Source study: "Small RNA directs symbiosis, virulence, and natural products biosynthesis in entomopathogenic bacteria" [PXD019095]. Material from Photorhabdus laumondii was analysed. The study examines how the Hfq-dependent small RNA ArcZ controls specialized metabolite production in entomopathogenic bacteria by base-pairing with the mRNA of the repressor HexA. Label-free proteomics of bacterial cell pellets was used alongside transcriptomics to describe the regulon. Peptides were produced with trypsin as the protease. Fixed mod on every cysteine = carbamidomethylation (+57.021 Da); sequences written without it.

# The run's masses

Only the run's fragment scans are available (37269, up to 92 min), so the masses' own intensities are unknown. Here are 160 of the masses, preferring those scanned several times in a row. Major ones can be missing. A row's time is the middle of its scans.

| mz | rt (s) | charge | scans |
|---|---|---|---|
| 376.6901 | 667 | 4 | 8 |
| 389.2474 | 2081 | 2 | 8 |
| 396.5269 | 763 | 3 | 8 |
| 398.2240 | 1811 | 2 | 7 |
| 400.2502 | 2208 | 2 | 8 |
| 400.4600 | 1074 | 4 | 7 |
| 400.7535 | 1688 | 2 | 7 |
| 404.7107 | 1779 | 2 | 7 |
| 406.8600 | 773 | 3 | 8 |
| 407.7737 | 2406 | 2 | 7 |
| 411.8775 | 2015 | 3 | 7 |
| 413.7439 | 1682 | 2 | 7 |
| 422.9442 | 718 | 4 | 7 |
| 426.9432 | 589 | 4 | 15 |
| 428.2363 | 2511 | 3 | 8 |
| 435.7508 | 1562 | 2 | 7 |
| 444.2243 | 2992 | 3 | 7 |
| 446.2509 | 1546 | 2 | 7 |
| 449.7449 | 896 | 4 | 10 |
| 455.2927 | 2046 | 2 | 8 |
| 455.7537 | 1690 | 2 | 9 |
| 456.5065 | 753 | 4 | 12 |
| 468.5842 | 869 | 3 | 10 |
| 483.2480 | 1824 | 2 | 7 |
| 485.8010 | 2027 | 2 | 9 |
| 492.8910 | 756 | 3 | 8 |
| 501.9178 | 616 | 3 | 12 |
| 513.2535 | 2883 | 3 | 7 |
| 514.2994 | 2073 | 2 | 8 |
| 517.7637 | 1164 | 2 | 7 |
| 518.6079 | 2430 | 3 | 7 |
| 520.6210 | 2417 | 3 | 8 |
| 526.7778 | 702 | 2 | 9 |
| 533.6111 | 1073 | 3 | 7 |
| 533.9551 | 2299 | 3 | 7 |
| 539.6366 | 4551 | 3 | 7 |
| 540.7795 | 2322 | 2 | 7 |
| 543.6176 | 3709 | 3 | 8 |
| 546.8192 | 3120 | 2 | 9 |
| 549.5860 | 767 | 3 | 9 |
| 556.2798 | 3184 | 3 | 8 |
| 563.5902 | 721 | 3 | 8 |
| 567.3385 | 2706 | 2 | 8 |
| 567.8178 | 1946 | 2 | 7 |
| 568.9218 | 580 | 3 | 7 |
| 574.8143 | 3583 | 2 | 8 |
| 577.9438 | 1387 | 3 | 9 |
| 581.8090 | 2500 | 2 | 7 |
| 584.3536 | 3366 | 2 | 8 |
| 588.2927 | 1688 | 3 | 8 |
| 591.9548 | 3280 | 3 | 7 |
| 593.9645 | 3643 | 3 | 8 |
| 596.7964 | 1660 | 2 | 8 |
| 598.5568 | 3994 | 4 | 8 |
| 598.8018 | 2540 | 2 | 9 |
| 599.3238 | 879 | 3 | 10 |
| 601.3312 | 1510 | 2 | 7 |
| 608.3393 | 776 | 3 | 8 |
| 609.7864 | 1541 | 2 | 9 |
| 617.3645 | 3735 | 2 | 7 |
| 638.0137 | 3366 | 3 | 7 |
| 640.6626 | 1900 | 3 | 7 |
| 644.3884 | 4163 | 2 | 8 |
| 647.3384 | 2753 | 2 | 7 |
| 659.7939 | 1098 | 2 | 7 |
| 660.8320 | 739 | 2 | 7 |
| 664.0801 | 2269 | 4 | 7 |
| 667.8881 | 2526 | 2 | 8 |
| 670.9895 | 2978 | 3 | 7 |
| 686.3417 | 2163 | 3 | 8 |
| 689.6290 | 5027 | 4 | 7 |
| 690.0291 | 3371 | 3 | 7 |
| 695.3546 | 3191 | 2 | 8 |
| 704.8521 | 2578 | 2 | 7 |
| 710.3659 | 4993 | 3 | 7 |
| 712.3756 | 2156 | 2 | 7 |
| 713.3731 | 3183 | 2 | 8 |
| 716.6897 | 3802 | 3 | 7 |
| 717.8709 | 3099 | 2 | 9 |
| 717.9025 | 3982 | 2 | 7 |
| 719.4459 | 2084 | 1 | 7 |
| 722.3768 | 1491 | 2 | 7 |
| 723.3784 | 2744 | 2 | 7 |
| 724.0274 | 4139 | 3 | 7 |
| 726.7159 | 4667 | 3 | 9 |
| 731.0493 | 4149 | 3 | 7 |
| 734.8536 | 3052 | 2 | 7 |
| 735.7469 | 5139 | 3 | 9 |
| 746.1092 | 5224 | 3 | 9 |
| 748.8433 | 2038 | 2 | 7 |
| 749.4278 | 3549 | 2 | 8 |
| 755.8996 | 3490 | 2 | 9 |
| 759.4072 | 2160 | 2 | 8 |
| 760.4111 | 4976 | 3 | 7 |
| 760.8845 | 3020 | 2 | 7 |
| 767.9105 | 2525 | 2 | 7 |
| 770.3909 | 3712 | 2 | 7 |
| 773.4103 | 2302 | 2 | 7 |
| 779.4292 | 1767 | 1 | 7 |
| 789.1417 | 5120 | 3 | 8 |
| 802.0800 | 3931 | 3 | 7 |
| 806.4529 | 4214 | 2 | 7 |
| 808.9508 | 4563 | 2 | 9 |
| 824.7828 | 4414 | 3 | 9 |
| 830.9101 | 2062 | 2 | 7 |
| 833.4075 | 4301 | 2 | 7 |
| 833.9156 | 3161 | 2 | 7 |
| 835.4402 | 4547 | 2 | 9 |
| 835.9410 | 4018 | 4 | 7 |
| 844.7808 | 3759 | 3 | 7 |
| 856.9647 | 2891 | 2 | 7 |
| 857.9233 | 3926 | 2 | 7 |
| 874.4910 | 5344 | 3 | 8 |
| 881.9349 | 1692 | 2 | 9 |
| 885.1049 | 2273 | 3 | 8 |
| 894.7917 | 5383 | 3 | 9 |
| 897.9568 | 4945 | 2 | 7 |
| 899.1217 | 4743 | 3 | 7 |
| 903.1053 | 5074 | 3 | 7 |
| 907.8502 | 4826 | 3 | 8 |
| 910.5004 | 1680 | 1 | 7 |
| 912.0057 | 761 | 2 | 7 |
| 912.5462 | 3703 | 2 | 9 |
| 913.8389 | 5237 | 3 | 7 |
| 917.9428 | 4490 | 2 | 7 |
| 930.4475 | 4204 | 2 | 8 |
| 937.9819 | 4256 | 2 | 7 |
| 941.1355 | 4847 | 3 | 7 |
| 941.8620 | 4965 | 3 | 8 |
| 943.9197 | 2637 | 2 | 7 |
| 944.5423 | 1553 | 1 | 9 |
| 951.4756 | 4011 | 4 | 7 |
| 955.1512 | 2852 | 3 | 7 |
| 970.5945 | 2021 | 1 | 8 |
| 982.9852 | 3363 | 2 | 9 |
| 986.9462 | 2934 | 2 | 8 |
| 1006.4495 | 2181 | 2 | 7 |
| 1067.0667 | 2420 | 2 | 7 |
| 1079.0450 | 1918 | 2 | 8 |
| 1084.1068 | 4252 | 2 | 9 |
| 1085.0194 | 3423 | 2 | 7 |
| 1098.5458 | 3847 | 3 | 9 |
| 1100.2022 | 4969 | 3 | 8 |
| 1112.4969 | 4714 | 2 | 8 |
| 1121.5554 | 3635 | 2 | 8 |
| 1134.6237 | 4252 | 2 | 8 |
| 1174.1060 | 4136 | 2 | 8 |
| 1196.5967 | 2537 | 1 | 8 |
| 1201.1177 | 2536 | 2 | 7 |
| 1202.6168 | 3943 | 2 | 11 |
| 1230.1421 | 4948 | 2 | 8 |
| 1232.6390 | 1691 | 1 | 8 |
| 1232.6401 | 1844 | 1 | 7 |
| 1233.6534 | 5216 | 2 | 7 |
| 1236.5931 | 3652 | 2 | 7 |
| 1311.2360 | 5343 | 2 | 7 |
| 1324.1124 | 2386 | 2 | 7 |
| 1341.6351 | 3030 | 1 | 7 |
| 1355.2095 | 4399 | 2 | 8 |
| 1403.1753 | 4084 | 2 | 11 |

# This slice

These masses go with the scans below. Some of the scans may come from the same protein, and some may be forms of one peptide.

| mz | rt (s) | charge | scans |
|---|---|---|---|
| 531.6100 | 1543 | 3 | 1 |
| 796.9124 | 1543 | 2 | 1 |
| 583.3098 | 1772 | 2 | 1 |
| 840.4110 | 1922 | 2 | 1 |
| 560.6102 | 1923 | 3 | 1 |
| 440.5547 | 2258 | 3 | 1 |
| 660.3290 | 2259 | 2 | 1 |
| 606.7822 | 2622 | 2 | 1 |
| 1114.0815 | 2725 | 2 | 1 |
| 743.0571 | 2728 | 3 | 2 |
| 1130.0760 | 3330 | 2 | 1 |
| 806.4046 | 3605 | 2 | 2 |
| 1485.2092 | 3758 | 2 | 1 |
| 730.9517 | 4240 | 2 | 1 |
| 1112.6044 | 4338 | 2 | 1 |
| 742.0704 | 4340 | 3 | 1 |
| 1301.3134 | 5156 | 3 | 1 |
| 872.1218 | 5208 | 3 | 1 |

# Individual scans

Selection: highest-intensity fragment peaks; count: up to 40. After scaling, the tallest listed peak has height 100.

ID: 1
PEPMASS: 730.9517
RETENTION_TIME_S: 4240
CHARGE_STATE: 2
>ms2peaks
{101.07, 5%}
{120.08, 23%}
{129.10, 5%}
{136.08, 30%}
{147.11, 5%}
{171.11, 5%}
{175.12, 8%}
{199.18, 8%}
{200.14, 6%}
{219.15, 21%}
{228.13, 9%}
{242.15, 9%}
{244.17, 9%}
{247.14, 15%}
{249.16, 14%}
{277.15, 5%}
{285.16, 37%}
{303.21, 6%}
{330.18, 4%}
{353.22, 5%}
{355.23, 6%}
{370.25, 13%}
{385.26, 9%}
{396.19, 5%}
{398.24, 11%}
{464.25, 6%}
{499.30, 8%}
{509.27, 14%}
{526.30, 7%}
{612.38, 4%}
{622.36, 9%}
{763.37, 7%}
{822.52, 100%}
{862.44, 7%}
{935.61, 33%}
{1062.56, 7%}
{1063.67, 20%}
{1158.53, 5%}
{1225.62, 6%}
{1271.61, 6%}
Proposed sequence: LGNLQLPLLNPLR - almost certain
Source protein: Type VI secretion system membrane subunit TssM (tssM, A0A6L9JPD9)
Identified fragments: imm Q (101.07); b2 (171.11); y1 (175.12); int(NL-CO) (200.14); int(NL) (228.13); int(LQ) (242.15); b3 (285.16); int(LQL) (355.23); a4 (370.25); y3 (385.26); b4 (398.24); y4 (499.30); b5-NH3 (509.27); b5 (526.30); y5 (612.38); b6-NH3 (622.36); y7 (822.52); y8 (935.61); y9 (1063.67)

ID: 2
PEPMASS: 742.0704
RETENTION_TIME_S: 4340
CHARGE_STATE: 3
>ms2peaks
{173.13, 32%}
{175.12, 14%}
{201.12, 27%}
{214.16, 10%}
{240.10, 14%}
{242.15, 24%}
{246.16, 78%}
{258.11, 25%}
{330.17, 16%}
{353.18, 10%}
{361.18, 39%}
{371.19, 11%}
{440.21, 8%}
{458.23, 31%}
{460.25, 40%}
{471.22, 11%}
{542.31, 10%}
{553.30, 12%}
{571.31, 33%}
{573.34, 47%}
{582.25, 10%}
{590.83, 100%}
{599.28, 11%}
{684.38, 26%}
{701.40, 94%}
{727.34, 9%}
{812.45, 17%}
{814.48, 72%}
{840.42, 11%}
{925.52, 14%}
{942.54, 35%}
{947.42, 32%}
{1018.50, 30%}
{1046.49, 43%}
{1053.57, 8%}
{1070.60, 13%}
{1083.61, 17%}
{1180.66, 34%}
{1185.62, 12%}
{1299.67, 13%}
Proposed sequence: SLEQILGALNDQQIQIVDAR - almost certain
Source protein: 3-mercaptopyruvate sulfurtransferase (sseA, A0A6L9JHC4)
Identified fragments: a2 (173.13); y1 (175.12); b2 (201.12); int(QI-CO) (214.16); int(EQ-H2O) (240.10); int(QI) (242.15); y2 (246.16); int(EQ) (258.11); b3 (330.17); int(LEQ-H2O) (353.18); y3 (361.18); int(LEQ) (371.19); b4-H2O (440.21); b4 (458.23); y4 (460.25); int(LNDQ) (471.22); b5-H2O (553.30); b5 (571.31); y5 (573.34); y6 (701.40); b8 (812.45); y7 (814.48); y8 (942.54); y9-NH3 (1053.57); y9 (1070.60); y10 (1185.62); y11 (1299.67)
Likely co-fragmented peptide: RQEAEEFGVPPDLIEDILR (3+), giving b8 (947.42); b9 (1046.49); y9 (1083.61); y10 (1180.66)

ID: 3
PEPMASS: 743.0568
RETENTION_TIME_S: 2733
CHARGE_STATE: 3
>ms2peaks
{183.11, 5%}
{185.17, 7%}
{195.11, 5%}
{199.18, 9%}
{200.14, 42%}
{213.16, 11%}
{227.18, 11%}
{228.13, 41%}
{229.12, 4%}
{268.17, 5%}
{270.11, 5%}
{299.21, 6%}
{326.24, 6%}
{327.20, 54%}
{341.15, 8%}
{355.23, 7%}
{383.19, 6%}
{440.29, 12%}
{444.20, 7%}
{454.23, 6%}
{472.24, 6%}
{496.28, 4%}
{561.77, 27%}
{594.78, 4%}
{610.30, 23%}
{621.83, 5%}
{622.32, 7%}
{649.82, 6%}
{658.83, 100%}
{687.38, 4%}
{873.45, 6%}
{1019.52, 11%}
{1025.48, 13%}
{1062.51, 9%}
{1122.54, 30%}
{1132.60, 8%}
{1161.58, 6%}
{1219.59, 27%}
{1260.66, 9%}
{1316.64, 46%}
Proposed sequence: NLVILDATAPPPPQQIDCHK - highly likely
Source protein: 3-mercaptopyruvate sulfurtransferase (sseA, A0A6L9JHC4)
Identified fragments: int(LV-CO) (185.17); int(PP) (195.11); int(IL-CO) (199.18); a2 (200.14); int(LV) (213.16); int(IL) (227.18); b2 (228.13); int(LD) (229.12); a3 (299.21); int(LVI) (326.24); b3 (327.20); b4 (440.29); y3 (444.20); y9(2+) (561.77); y10(2+) (610.30); y11-H2O(2+) (649.82); y11(2+) (658.83); y8 (1025.48); y9 (1122.54); y10 (1219.59); y11 (1316.64)

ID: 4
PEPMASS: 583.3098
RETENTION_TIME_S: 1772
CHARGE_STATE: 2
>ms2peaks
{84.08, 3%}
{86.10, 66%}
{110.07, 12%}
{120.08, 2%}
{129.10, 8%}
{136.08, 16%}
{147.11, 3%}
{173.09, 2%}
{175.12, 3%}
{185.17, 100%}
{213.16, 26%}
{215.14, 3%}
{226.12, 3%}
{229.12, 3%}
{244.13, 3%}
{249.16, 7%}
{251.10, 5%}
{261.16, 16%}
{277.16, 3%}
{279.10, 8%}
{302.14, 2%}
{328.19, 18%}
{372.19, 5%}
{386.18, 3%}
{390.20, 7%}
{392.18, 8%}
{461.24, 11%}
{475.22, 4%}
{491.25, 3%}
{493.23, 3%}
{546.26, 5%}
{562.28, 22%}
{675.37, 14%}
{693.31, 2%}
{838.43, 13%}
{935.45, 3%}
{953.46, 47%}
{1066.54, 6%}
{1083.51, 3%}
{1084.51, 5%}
Proposed sequence: VIDYLTAENK - almost certain
Source protein: Oligopeptidase B (GPY51_00945, A0A6L9JI99)
Identified fragments: imm K-NH3 (84.08); imm L/I (86.10); y1-H2O (129.10); imm Y (136.08); y1 (147.11); int(TA) (173.09); a2 (185.17); b2 (213.16); int(LT) (215.14); int(ID) (229.12); y2-NH3 (244.13); int(YL-CO) (249.16); int(DY-CO) (251.10); y2 (261.16); int(YL) (277.16); int(DY) (279.10); int(TAE) (302.14); b3 (328.19); y3-H2O (372.19); y3 (390.20); int(IDY) (392.18); y4 (461.24); b4 (491.25); int(DYLT) (493.23); y5 (562.28); y6 (675.37); y7 (838.43); y8-H2O (935.45); y8 (953.46); y9 (1066.54)

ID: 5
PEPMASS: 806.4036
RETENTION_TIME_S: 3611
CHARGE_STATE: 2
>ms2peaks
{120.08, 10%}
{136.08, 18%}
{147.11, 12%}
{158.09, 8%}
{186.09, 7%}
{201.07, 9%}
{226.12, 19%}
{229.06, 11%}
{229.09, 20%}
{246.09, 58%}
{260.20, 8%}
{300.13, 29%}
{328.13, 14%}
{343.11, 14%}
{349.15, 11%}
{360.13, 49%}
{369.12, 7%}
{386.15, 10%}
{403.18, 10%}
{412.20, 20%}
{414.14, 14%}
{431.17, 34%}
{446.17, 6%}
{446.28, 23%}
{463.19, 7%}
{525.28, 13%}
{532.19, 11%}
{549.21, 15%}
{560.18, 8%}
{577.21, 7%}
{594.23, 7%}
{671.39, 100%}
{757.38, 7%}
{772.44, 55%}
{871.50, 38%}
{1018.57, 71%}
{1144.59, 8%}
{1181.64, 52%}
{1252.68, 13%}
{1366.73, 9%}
Proposed sequence: MNNAYFVTPQWLK - almost certain
Source protein: 3-mercaptopyruvate sulfurtransferase (sseA, A0A6L9JHC4)
Identified fragments: imm F (120.08); imm Y (136.08); y1 (147.11); int(NA-CO) (158.09); int(NA) (186.09); int(PQ) (226.12); b2-NH3 (229.06); int(NN) (229.09); b2 (246.09); y2 (260.20); int(NNA) (300.13); b3-NH3 (343.11); int(NAY) (349.15); b3 (360.13); a4 (403.18); int(PQW) (412.20); b4-NH3 (414.14); b4 (431.17); y3 (446.28); int(NNAY) (463.19); int(PQWL) (525.28); b5-NH3 (577.21); b5 (594.23); y5 (671.39); y6 (772.44); y7 (871.50); y8 (1018.57); y9 (1181.64); y10 (1252.68); y11 (1366.73)

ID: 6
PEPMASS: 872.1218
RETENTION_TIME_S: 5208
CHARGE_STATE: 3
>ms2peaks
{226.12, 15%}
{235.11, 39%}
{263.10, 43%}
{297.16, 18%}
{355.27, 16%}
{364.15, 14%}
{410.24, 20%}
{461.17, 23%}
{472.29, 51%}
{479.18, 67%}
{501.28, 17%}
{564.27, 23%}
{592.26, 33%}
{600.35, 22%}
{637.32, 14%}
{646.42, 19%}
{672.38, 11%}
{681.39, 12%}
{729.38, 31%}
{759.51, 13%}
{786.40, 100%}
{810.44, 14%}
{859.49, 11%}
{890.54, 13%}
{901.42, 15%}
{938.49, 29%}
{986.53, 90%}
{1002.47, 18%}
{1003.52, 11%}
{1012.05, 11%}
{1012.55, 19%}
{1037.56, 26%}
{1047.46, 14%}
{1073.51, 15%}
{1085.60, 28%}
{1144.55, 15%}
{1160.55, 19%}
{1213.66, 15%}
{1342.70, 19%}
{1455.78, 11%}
Proposed sequence: DFTDIPQALSALEQVISGEQPISR - almost certain
Source protein: Type VI secretion system membrane subunit TssM (tssM, A0A6L9JPD9)
Identified fragments: int(PQ) (226.12); a2 (235.11); b2 (263.10); int(PQA) (297.16); b3 (364.15); int(IPQA) (410.24); b4-H2O (461.17); y4 (472.29); b4 (479.18); a5 (564.27); b5 (592.26); y5 (600.35); y6 (729.38); y7 (786.40); y9 (986.53); y19-NH3(2+) (1003.52); y19(2+) (1012.05); y19(2+) iso1 (1012.55); y10 (1085.60); y11 (1213.66); y12 (1342.70); y13 (1455.78)

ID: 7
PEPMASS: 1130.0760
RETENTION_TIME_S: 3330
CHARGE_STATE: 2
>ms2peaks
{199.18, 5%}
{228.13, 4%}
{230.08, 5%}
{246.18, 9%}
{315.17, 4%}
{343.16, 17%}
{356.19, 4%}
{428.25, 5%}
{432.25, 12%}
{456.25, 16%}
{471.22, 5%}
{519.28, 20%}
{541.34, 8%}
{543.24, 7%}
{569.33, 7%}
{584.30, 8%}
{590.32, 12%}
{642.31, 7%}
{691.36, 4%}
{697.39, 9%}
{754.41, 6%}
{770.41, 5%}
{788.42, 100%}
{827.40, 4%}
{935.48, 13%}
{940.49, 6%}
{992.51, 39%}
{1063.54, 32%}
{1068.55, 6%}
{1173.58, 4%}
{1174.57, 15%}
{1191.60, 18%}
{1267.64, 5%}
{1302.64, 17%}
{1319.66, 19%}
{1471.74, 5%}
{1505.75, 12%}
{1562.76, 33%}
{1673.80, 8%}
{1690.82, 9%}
Proposed sequence: ILDGGLQGWQQAGFPTASGEVK - almost certain
Source protein: 3-mercaptopyruvate sulfurtransferase (sseA, A0A6L9JHC4)
Identified fragments: a2 (199.18); int(GGL) (228.13); int(DGG) (230.08); y2 (246.18); int(LDGG) (343.16); int(GGLQ) (356.19); a5 (428.25); y4 (432.25); b5 (456.25); y5 (519.28); a6 (541.34); int(PTASGE) (543.24); b6 (569.33); y6 (590.32); y7 (691.36); b7 (697.39); b8 (754.41); y8-H2O (770.41); y8 (788.42); y9 (935.48); b9 (940.49); y10 (992.51); y11 (1063.54); b10 (1068.55); y12-H2O (1173.58); y12-NH3 (1174.57); y12 (1191.60); b12 (1267.64); y13-NH3 (1302.64); y13 (1319.66); b14 (1471.74); y14 (1505.75); y15 (1562.76); y16-NH3 (1673.80); y16 (1690.82)

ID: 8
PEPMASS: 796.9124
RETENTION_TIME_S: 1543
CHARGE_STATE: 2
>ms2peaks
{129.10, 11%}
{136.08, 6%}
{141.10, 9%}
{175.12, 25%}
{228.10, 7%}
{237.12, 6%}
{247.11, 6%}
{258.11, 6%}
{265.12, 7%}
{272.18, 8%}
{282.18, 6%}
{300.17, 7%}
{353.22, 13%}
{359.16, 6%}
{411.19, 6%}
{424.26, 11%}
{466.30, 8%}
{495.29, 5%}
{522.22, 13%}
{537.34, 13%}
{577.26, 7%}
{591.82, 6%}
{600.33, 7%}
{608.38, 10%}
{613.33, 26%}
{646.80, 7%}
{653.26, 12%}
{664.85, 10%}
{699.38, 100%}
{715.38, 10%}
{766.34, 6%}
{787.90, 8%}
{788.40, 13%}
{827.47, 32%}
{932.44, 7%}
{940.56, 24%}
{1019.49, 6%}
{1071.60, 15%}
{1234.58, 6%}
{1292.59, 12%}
Proposed sequence: YTEQMLKPGEQLR - almost certain
Source protein: Oligopeptidase B (GPY51_00945, A0A6L9JI99)
Identified fragments: imm Y (136.08); y1 (175.12); a2 (237.12); b2-H2O (247.11); int(EQ) (258.11); b2 (265.12); int(TEQ) (359.16); b4 (522.22); y10-NH3(2+) (591.82); y10(2+) (600.33); b5 (653.26); y11(2+) (664.85); y6 (699.38); y12(2+) (715.38); b6 (766.34); parent-H2O(2+) (787.90); parent-NH3(2+) (788.40); y7 (827.47); y8 (940.56); y9 (1071.60)

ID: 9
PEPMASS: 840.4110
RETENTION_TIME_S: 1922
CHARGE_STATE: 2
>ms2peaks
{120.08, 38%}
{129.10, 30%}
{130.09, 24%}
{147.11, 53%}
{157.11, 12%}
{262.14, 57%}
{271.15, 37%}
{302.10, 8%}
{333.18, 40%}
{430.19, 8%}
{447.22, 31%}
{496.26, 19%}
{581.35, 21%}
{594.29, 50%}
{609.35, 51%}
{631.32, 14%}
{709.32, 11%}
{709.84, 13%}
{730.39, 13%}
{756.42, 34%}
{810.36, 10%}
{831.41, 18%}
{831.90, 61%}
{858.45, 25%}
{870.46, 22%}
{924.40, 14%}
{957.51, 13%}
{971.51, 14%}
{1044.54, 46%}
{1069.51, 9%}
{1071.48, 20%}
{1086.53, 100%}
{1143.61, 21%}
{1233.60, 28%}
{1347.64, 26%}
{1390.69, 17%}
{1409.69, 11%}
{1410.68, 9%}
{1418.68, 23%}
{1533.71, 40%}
Proposed sequence: RNPQIFNTDFNADK - almost certain
Source protein: 3-mercaptopyruvate sulfurtransferase (sseA, A0A6L9JHC4)
Identified fragments: imm F (120.08); y1-H2O (129.10); y1-NH3 (130.09); y1 (147.11); y2 (262.14); b2 (271.15); y3 (333.18); y4-NH3 (430.19); y4 (447.22); b4 (496.26); a5 (581.35); y5 (594.29); b5 (609.35); y6 (709.32); b12(2+) (709.84); b6 (756.42); y7 (810.36); parent-H2O(2+) (831.41); parent-NH3(2+) (831.90); b7 (870.46); y8 (924.40); b8 (971.51); b9-NH3 (1069.51); y9 (1071.48); b9 (1086.53); b10 (1233.60); b11 (1347.64); a12 (1390.69); b12 (1418.68); b13 (1533.71)
Likely co-fragmented peptide: FSDGEVSVQVNENVR (2+), giving y5 (631.32); y6 (730.39); y7 (858.45); y8 (957.51); y9 (1044.54); y10 (1143.61)

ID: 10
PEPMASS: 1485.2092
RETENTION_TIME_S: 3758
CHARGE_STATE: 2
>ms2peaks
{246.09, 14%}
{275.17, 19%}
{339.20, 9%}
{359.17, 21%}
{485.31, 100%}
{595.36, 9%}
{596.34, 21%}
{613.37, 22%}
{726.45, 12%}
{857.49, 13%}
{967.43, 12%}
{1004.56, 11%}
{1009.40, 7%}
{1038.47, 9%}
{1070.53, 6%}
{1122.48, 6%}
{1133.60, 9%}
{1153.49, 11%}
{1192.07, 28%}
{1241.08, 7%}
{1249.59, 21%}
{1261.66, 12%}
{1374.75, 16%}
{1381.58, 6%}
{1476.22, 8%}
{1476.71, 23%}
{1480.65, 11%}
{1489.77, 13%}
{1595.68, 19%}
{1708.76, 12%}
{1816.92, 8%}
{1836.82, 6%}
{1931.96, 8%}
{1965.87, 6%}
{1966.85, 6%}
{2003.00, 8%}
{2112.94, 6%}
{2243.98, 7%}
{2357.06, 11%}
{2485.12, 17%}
Proposed sequence: unassigned

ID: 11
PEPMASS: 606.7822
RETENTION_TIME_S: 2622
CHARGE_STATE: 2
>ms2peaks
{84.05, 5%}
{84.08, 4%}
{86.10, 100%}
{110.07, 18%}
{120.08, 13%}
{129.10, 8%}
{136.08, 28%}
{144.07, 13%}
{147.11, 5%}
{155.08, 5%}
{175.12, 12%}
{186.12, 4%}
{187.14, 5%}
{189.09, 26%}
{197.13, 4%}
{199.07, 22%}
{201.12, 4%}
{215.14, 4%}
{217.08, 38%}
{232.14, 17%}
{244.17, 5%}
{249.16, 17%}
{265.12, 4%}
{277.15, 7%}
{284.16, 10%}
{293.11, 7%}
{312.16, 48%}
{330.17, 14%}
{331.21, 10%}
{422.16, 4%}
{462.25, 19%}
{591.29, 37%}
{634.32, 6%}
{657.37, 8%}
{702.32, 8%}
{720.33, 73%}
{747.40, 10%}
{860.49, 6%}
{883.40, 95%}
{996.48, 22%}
Proposed sequence: DTLYEEMVGR - almost certain
Source protein: Oligopeptidase B (GPY51_00945, A0A6L9JI99)
Identified fragments: imm E-H2O (84.05); imm L/I (86.10); imm Y (136.08); y1 (175.12); int(TL-CO) (187.14); a2 (189.09); int(TL-H2O) (197.13); b2-H2O (199.07); int(TL) (215.14); b2 (217.08); y2 (232.14); int(LY-CO) (249.16); int(YE-CO) (265.12); int(LY) (277.15); int(YE) (293.11); b3-H2O (312.16); b3 (330.17); y3 (331.21); int(YEE) (422.16); y4 (462.25); y5 (591.29); y6-H2O (702.32); y6 (720.33); y7 (883.40); y8 (996.48)

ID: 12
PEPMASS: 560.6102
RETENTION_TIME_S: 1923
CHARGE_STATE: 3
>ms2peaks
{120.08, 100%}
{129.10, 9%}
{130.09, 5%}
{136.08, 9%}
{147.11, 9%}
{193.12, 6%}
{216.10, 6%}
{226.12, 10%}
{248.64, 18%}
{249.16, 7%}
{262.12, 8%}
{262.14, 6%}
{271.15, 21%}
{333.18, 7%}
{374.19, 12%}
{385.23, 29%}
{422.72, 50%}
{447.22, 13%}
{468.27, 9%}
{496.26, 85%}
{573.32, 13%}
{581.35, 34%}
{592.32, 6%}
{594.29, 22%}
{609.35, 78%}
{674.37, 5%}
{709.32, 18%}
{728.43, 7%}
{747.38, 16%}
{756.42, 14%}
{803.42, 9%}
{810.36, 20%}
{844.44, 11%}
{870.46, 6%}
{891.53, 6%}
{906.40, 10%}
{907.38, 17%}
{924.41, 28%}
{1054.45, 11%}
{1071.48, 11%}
Same neutral mass as scan 9, in a different charge state and at about the same time. The peaks in common include that scan's y2, y3, y4, y5, y6, y7, y8 and y9.
Proposed sequence: RNPQIFNTDFNADK - almost certain
Source protein: 3-mercaptopyruvate sulfurtransferase (sseA, A0A6L9JHC4)
Identified fragments: imm F (120.08); y1-H2O (129.10); y1-NH3 (130.09); y1 (147.11); int(NT) (216.10); int(PQ) (226.12); b4(2+) (248.64); int(FN) (262.12); y2 (262.14); b2 (271.15); y3 (333.18); y4 (447.22); a4 (468.27); b4 (496.26); a5 (581.35); b5-NH3 (592.32); y5 (594.29); b5 (609.35); y6 (709.32); a6 (728.43); b6 (756.42); y7 (810.36); b7 (870.46); y8-H2O (906.40); y8-NH3 (907.38); y8 (924.41); y9-NH3 (1054.45); y9 (1071.48)

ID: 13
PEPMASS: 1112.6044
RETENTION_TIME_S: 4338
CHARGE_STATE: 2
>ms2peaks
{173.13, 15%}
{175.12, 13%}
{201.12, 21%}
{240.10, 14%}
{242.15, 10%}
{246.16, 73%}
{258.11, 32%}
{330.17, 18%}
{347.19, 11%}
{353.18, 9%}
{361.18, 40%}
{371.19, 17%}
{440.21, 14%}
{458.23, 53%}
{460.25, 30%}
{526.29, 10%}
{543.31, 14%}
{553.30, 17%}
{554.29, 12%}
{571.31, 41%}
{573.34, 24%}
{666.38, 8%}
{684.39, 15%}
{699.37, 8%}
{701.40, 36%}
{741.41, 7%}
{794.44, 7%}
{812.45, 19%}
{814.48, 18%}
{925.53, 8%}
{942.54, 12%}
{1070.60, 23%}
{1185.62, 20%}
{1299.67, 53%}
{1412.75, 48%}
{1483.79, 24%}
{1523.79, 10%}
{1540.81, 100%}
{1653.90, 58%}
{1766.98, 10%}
Same neutral mass as scan 2, at another charge and at about the same time. Shared peaks include scan 2's y4, y5, y6, y7, y8, y9, y10 and y11.
Proposed sequence: SLEQILGALNDQQIQIVDAR - almost certain
Source protein: 3-mercaptopyruvate sulfurtransferase (sseA, A0A6L9JHC4)
Identified fragments: a2 (173.13); y1 (175.12); b2 (201.12); int(EQ-H2O) (240.10); int(QI) (242.15); y2 (246.16); int(EQ) (258.11); b3 (330.17); int(LEQ-H2O) (353.18); y3 (361.18); int(LEQ) (371.19); b4-H2O (440.21); b4 (458.23); y4 (460.25); a5 (543.31); b5-H2O (553.30); b5-NH3 (554.29); b5 (571.31); y5 (573.34); b6-H2O (666.38); b6 (684.39); y6 (701.40); b7 (741.41); b8-H2O (794.44); b8 (812.45); y7 (814.48); b9 (925.53); y8 (942.54); y9 (1070.60); y10 (1185.62); y11 (1299.67); y12 (1412.75); y13 (1483.79); y14 (1540.81); y15 (1653.90); y16 (1766.98)

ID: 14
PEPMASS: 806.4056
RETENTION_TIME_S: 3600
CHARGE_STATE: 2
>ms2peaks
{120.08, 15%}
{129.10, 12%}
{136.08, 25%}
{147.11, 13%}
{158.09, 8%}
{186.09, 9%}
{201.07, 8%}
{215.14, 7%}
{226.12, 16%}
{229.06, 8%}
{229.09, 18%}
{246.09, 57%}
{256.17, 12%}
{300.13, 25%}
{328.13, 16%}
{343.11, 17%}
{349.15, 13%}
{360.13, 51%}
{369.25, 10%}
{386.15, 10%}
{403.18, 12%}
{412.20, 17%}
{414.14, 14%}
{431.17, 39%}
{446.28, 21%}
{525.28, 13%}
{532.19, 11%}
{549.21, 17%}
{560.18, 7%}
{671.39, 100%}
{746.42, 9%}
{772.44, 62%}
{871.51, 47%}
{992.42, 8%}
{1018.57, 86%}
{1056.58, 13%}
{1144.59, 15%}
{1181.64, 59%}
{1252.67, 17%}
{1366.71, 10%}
Same precursor as scan 5 and at about the same time. Shared peaks include that scan's y3, y5, y6, y7, y8, y9, y10 and y11.
Proposed sequence: MNNAYFVTPQWLK - almost certain
Source protein: 3-mercaptopyruvate sulfurtransferase (sseA, A0A6L9JHC4)
Identified fragments: imm F (120.08); y1-H2O (129.10); imm Y (136.08); y1 (147.11); int(NA-CO) (158.09); int(NA) (186.09); int(PQ) (226.12); b2-NH3 (229.06); int(NN) (229.09); b2 (246.09); int(NNA) (300.13); b3-NH3 (343.11); int(NAY) (349.15); b3 (360.13); a4 (403.18); int(PQW) (412.20); b4-NH3 (414.14); b4 (431.17); y3 (446.28); int(PQWL) (525.28); y5 (671.39); y6 (772.44); y7 (871.51); y8 (1018.57); y9 (1181.64); y10 (1252.67); y11 (1366.71)

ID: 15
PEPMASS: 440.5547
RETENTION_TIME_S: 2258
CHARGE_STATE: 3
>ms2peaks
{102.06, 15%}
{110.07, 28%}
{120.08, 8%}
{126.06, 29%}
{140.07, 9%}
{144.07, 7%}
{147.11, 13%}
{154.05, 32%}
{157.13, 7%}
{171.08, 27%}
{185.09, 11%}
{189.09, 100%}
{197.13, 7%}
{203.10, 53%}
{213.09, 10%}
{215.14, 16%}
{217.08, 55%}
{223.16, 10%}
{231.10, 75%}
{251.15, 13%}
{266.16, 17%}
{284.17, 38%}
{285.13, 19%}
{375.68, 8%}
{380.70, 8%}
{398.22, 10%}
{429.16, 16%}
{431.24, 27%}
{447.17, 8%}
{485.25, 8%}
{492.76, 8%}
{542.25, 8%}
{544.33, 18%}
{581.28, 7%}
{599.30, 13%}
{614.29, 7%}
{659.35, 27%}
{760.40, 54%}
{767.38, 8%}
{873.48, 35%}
Proposed sequence: SETEITDIFHK - almost certain
Source protein: 3-mercaptopyruvate sulfurtransferase (sseA, A0A6L9JHC4)
Identified fragments: imm E (102.06); imm H (110.07); imm F (120.08); y1 (147.11); a2 (189.09); int(IT-H2O) (197.13); int(ET-CO) (203.10); int(ET-H2O) (213.09); int(IT) (215.14); b2 (217.08); int(ET) (231.10); y2-H2O (266.16); y2 (284.17); int(FH) (285.13); y6(2+) (380.70); int(IFH) (398.22); b4-H2O (429.16); y3 (431.24); b4 (447.17); y8-H2O(2+) (492.76); b5-H2O (542.25); y4 (544.33); y5 (659.35); y6 (760.40); y7 (873.48)

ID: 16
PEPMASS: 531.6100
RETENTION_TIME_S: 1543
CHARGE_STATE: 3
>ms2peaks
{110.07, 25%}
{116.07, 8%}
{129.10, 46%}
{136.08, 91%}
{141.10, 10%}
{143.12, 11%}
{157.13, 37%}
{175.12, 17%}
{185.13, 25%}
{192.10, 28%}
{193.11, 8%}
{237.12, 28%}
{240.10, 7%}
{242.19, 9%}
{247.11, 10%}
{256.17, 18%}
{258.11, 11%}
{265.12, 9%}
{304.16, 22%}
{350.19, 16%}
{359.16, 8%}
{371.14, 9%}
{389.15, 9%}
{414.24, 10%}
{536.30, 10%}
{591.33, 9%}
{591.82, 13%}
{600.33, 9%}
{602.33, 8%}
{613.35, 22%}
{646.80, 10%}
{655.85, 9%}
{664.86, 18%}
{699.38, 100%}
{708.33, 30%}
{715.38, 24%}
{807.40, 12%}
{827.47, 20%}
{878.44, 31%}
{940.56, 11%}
The same neutral mass as scan 8, in a different charge state and at about the same time. The peaks in common include that scan's b2, y1, y6, y7, y8, y10(2+), y11(2+) and y12(2+).
Proposed sequence: YTEQMLKPGEQLR - almost certain
Source protein: Oligopeptidase B (GPY51_00945, A0A6L9JI99)
Identified fragments: imm Y (136.08); y1 (175.12); a2 (237.12); int(EQ-H2O) (240.10); int(LK) (242.19); b2-H2O (247.11); int(EQ) (258.11); b2 (265.12); y6(2+) (350.19); int(TEQ) (359.16); int(EQM-H2O) (371.14); int(EQM) (389.15); y7(2+) (414.24); y9(2+) (536.30); y10-H2O(2+) (591.33); y10-NH3(2+) (591.82); y10(2+) (600.33); y5 (602.33); y11-H2O(2+) (655.85); y11(2+) (664.86); y6 (699.38); y12(2+) (715.38); y7 (827.47); y8 (940.56)

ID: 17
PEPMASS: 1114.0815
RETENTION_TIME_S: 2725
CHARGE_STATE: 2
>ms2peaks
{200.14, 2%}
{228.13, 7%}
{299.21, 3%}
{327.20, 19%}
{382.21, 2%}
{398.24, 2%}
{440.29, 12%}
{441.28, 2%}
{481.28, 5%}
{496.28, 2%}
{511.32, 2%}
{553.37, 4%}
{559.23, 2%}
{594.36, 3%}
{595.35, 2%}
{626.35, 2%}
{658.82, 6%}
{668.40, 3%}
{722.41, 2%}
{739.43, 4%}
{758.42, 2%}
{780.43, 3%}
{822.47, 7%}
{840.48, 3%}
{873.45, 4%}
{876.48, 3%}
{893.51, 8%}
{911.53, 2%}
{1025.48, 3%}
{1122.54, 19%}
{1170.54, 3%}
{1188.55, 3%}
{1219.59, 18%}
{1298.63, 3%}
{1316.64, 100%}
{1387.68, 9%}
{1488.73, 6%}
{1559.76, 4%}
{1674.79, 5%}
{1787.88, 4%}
The same neutral mass as scan 3, at another charge and at about the same time. The peaks in common include scan 3's b2, b3, b4, y8, y9, y10, y11 and y11(2+).
Proposed sequence: NLVILDATAPPPPQQIDCHK - almost certain
Source protein: 3-mercaptopyruvate sulfurtransferase (sseA, A0A6L9JHC4)
Identified fragments: a2 (200.14); b2 (228.13); a3 (299.21); b3 (327.20); b4 (440.29); b5 (553.37); y4 (559.23); y11(2+) (658.82); b6 (668.40); b7-NH3 (722.41); b7 (739.43); b8-H2O (822.47); b8 (840.48); b9-H2O (893.51); y8 (1025.48); y9 (1122.54); y10 (1219.59); y11-H2O (1298.63); y11 (1316.64); y12 (1387.68); y13 (1488.73); y14 (1559.76); y15 (1674.79); y16 (1787.88)

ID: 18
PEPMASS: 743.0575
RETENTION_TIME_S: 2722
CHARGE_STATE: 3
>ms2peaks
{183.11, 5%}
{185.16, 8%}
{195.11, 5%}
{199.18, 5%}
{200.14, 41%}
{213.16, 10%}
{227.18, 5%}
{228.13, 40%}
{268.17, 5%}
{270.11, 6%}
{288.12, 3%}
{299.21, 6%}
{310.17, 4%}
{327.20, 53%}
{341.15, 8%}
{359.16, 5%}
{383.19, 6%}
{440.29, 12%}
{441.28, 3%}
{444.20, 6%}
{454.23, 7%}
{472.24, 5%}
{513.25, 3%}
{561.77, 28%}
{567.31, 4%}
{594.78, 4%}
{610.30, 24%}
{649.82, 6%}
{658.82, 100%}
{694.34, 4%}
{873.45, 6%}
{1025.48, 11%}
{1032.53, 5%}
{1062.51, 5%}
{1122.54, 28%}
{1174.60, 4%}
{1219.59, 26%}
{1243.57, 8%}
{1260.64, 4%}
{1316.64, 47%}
Same precursor as scan 3 and at about the same time. Recurring here: that scan's y3, y8, y9, y9(2+), y10, y10(2+), y11 and y11(2+).
Proposed sequence: NLVILDATAPPPPQQIDCHK - highly likely
Source protein: 3-mercaptopyruvate sulfurtransferase (sseA, A0A6L9JHC4)
Identified fragments: int(LV-CO) (185.16); int(PP) (195.11); int(IL-CO) (199.18); a2 (200.14); int(LV) (213.16); int(IL) (227.18); b2 (228.13); int(DAT-H2O) (270.11); int(DAT) (288.12); a3 (299.21); b3-NH3 (310.17); b3 (327.20); int(DATA) (359.16); b4 (440.29); b4 iso1 (441.28); y3 (444.20); y8(2+) (513.25); y9(2+) (561.77); y10(2+) (610.30); y11-H2O(2+) (649.82); y11(2+) (658.82); y12(2+) (694.34); y8 (1025.48); y9 (1122.54); y10 (1219.59); y11 (1316.64)

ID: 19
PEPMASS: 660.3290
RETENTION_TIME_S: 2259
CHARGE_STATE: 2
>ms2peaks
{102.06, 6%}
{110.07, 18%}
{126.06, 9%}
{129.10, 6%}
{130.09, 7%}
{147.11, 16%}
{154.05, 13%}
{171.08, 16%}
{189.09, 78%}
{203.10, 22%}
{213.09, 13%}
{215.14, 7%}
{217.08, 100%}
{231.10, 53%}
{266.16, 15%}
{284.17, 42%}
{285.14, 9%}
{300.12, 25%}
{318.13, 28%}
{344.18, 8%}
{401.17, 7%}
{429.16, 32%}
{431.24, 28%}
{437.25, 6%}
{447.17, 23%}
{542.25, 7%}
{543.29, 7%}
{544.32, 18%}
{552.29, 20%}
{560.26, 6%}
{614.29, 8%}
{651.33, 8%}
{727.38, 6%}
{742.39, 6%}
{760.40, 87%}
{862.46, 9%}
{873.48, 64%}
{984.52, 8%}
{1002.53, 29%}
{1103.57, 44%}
Same neutral mass as scan 15, in a different charge state and at about the same time. Shared peaks include that scan's b2, b4, y1, y2, y3, y4, y6 and y7.
Proposed sequence: SETEITDIFHK - almost certain
Source protein: 3-mercaptopyruvate sulfurtransferase (sseA, A0A6L9JHC4)
Identified fragments: imm E (102.06); imm H (110.07); y1-H2O (129.10); y1-NH3 (130.09); y1 (147.11); a2 (189.09); int(ET-CO) (203.10); int(ET-H2O) (213.09); int(IT) (215.14); b2 (217.08); int(ET) (231.10); y2-H2O (266.16); y2 (284.17); int(FH) (285.14); b3-H2O (300.12); b3 (318.13); int(TEI) (344.18); b4-H2O (429.16); y3 (431.24); y7(2+) (437.25); b4 (447.17); b5-H2O (542.25); y9-H2O(2+) (543.29); y4 (544.32); y9(2+) (552.29); b5 (560.26); parent-H2O(2+) (651.33); y6-H2O (742.39); y6 (760.40); y7 (873.48); y8-H2O (984.52); y8 (1002.53); y9 (1103.57)

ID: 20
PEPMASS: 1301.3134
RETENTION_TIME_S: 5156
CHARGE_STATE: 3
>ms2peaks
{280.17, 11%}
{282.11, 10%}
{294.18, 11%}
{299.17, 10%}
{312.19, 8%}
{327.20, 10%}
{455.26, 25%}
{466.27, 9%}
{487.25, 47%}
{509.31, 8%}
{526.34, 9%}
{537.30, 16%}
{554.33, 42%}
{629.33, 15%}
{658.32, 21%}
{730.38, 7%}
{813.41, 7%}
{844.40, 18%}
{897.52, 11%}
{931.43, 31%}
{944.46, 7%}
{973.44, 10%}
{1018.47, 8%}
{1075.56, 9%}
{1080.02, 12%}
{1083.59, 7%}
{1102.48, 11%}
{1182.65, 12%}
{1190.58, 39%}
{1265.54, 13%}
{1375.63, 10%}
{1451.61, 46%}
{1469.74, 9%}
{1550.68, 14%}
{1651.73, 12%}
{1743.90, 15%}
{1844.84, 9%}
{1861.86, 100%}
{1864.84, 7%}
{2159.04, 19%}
Proposed sequence: GVVAQVPFVDAVTTMLDPSIPLTVGEYEEWGNPENK - highly likely
Source protein: Oligopeptidase B (GPY51_00945, A0A6L9JI99)
Identified fragments: int(PLT-H2O) (294.18); int(VAQ) (299.17); int(PLT) (312.19); b4 (327.20); b5 (455.26); y4 (487.25); a6 (526.34); b6-NH3 (537.30); b6 (554.33); int(PFVDAV) (629.33); y6 (658.32); y7 (844.40); b9 (897.52); y16(2+) (931.43); y8 (973.44); y19(2+) (1080.02); b11 (1083.59); y9 (1102.48); b12 (1182.65); y10 (1265.54); y12 (1451.61); y13 (1550.68); y14 (1651.73); b17 (1743.90); y16-NH3 (1844.84); y16 (1861.86); y19 (2159.04)

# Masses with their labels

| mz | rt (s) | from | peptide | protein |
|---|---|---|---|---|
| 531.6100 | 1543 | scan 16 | YTEQMLKPGEQLR | Oligopeptidase B (A0A6L9JI99) |
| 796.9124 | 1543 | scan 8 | YTEQMLKPGEQLR | Oligopeptidase B (A0A6L9JI99) |
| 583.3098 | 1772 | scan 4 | VIDYLTAENK | Oligopeptidase B (A0A6L9JI99) |
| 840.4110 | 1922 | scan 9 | RNPQIFNTDFNADK | sseA |
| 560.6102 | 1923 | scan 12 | RNPQIFNTDFNADK | sseA |
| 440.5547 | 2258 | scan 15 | SETEITDIFHK | sseA |
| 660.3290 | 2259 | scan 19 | SETEITDIFHK | sseA |
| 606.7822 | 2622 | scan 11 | DTLYEEMVGR | Oligopeptidase B (A0A6L9JI99) |
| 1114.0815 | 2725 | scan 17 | NLVILDATAPPPPQQIDCHK | sseA |
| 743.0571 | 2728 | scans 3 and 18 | NLVILDATAPPPPQQIDCHK | sseA |
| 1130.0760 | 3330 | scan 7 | ILDGGLQGWQQAGFPTASGEVK | sseA |
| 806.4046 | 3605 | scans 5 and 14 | MNNAYFVTPQWLK | sseA |
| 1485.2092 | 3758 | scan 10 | unlabelled | - |
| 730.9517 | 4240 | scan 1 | LGNLQLPLLNPLR | tssM |
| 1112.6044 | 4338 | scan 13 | SLEQILGALNDQQIQIVDAR | sseA |
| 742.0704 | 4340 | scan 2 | SLEQILGALNDQQIQIVDAR | sseA |
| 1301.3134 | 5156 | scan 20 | GVVAQVPFVDAVTTMLDPSIPLTVGEYEEWGNPENK | Oligopeptidase B (A0A6L9JI99) |
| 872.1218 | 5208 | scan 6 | DFTDIPQALSALEQVISGEQPISR | tssM |

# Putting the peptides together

- Scans 1 and 6: 2 peptides of Type VI secretion system membrane subunit TssM (tssM, A0A6L9JPD9). These scans cover residues 473-485 and 757-780 of its 1146 residues.
- Scans 2, 3, 5, 7, 9, 12, 13, 14, 15, 17, 18 and 19: 6 peptides of 3-mercaptopyruvate sulfurtransferase (sseA, A0A6L9JHC4). These scans cover residues 1-13, 20-39, 117-152, 155-174 and 214-224 of its 278 residues.
- Scans 4, 8, 11, 16 and 20: 4 peptides of Oligopeptidase B (GPY51_00945, A0A6L9JI99). These scans cover residues 36-68 and 548-583 of its 685 residues.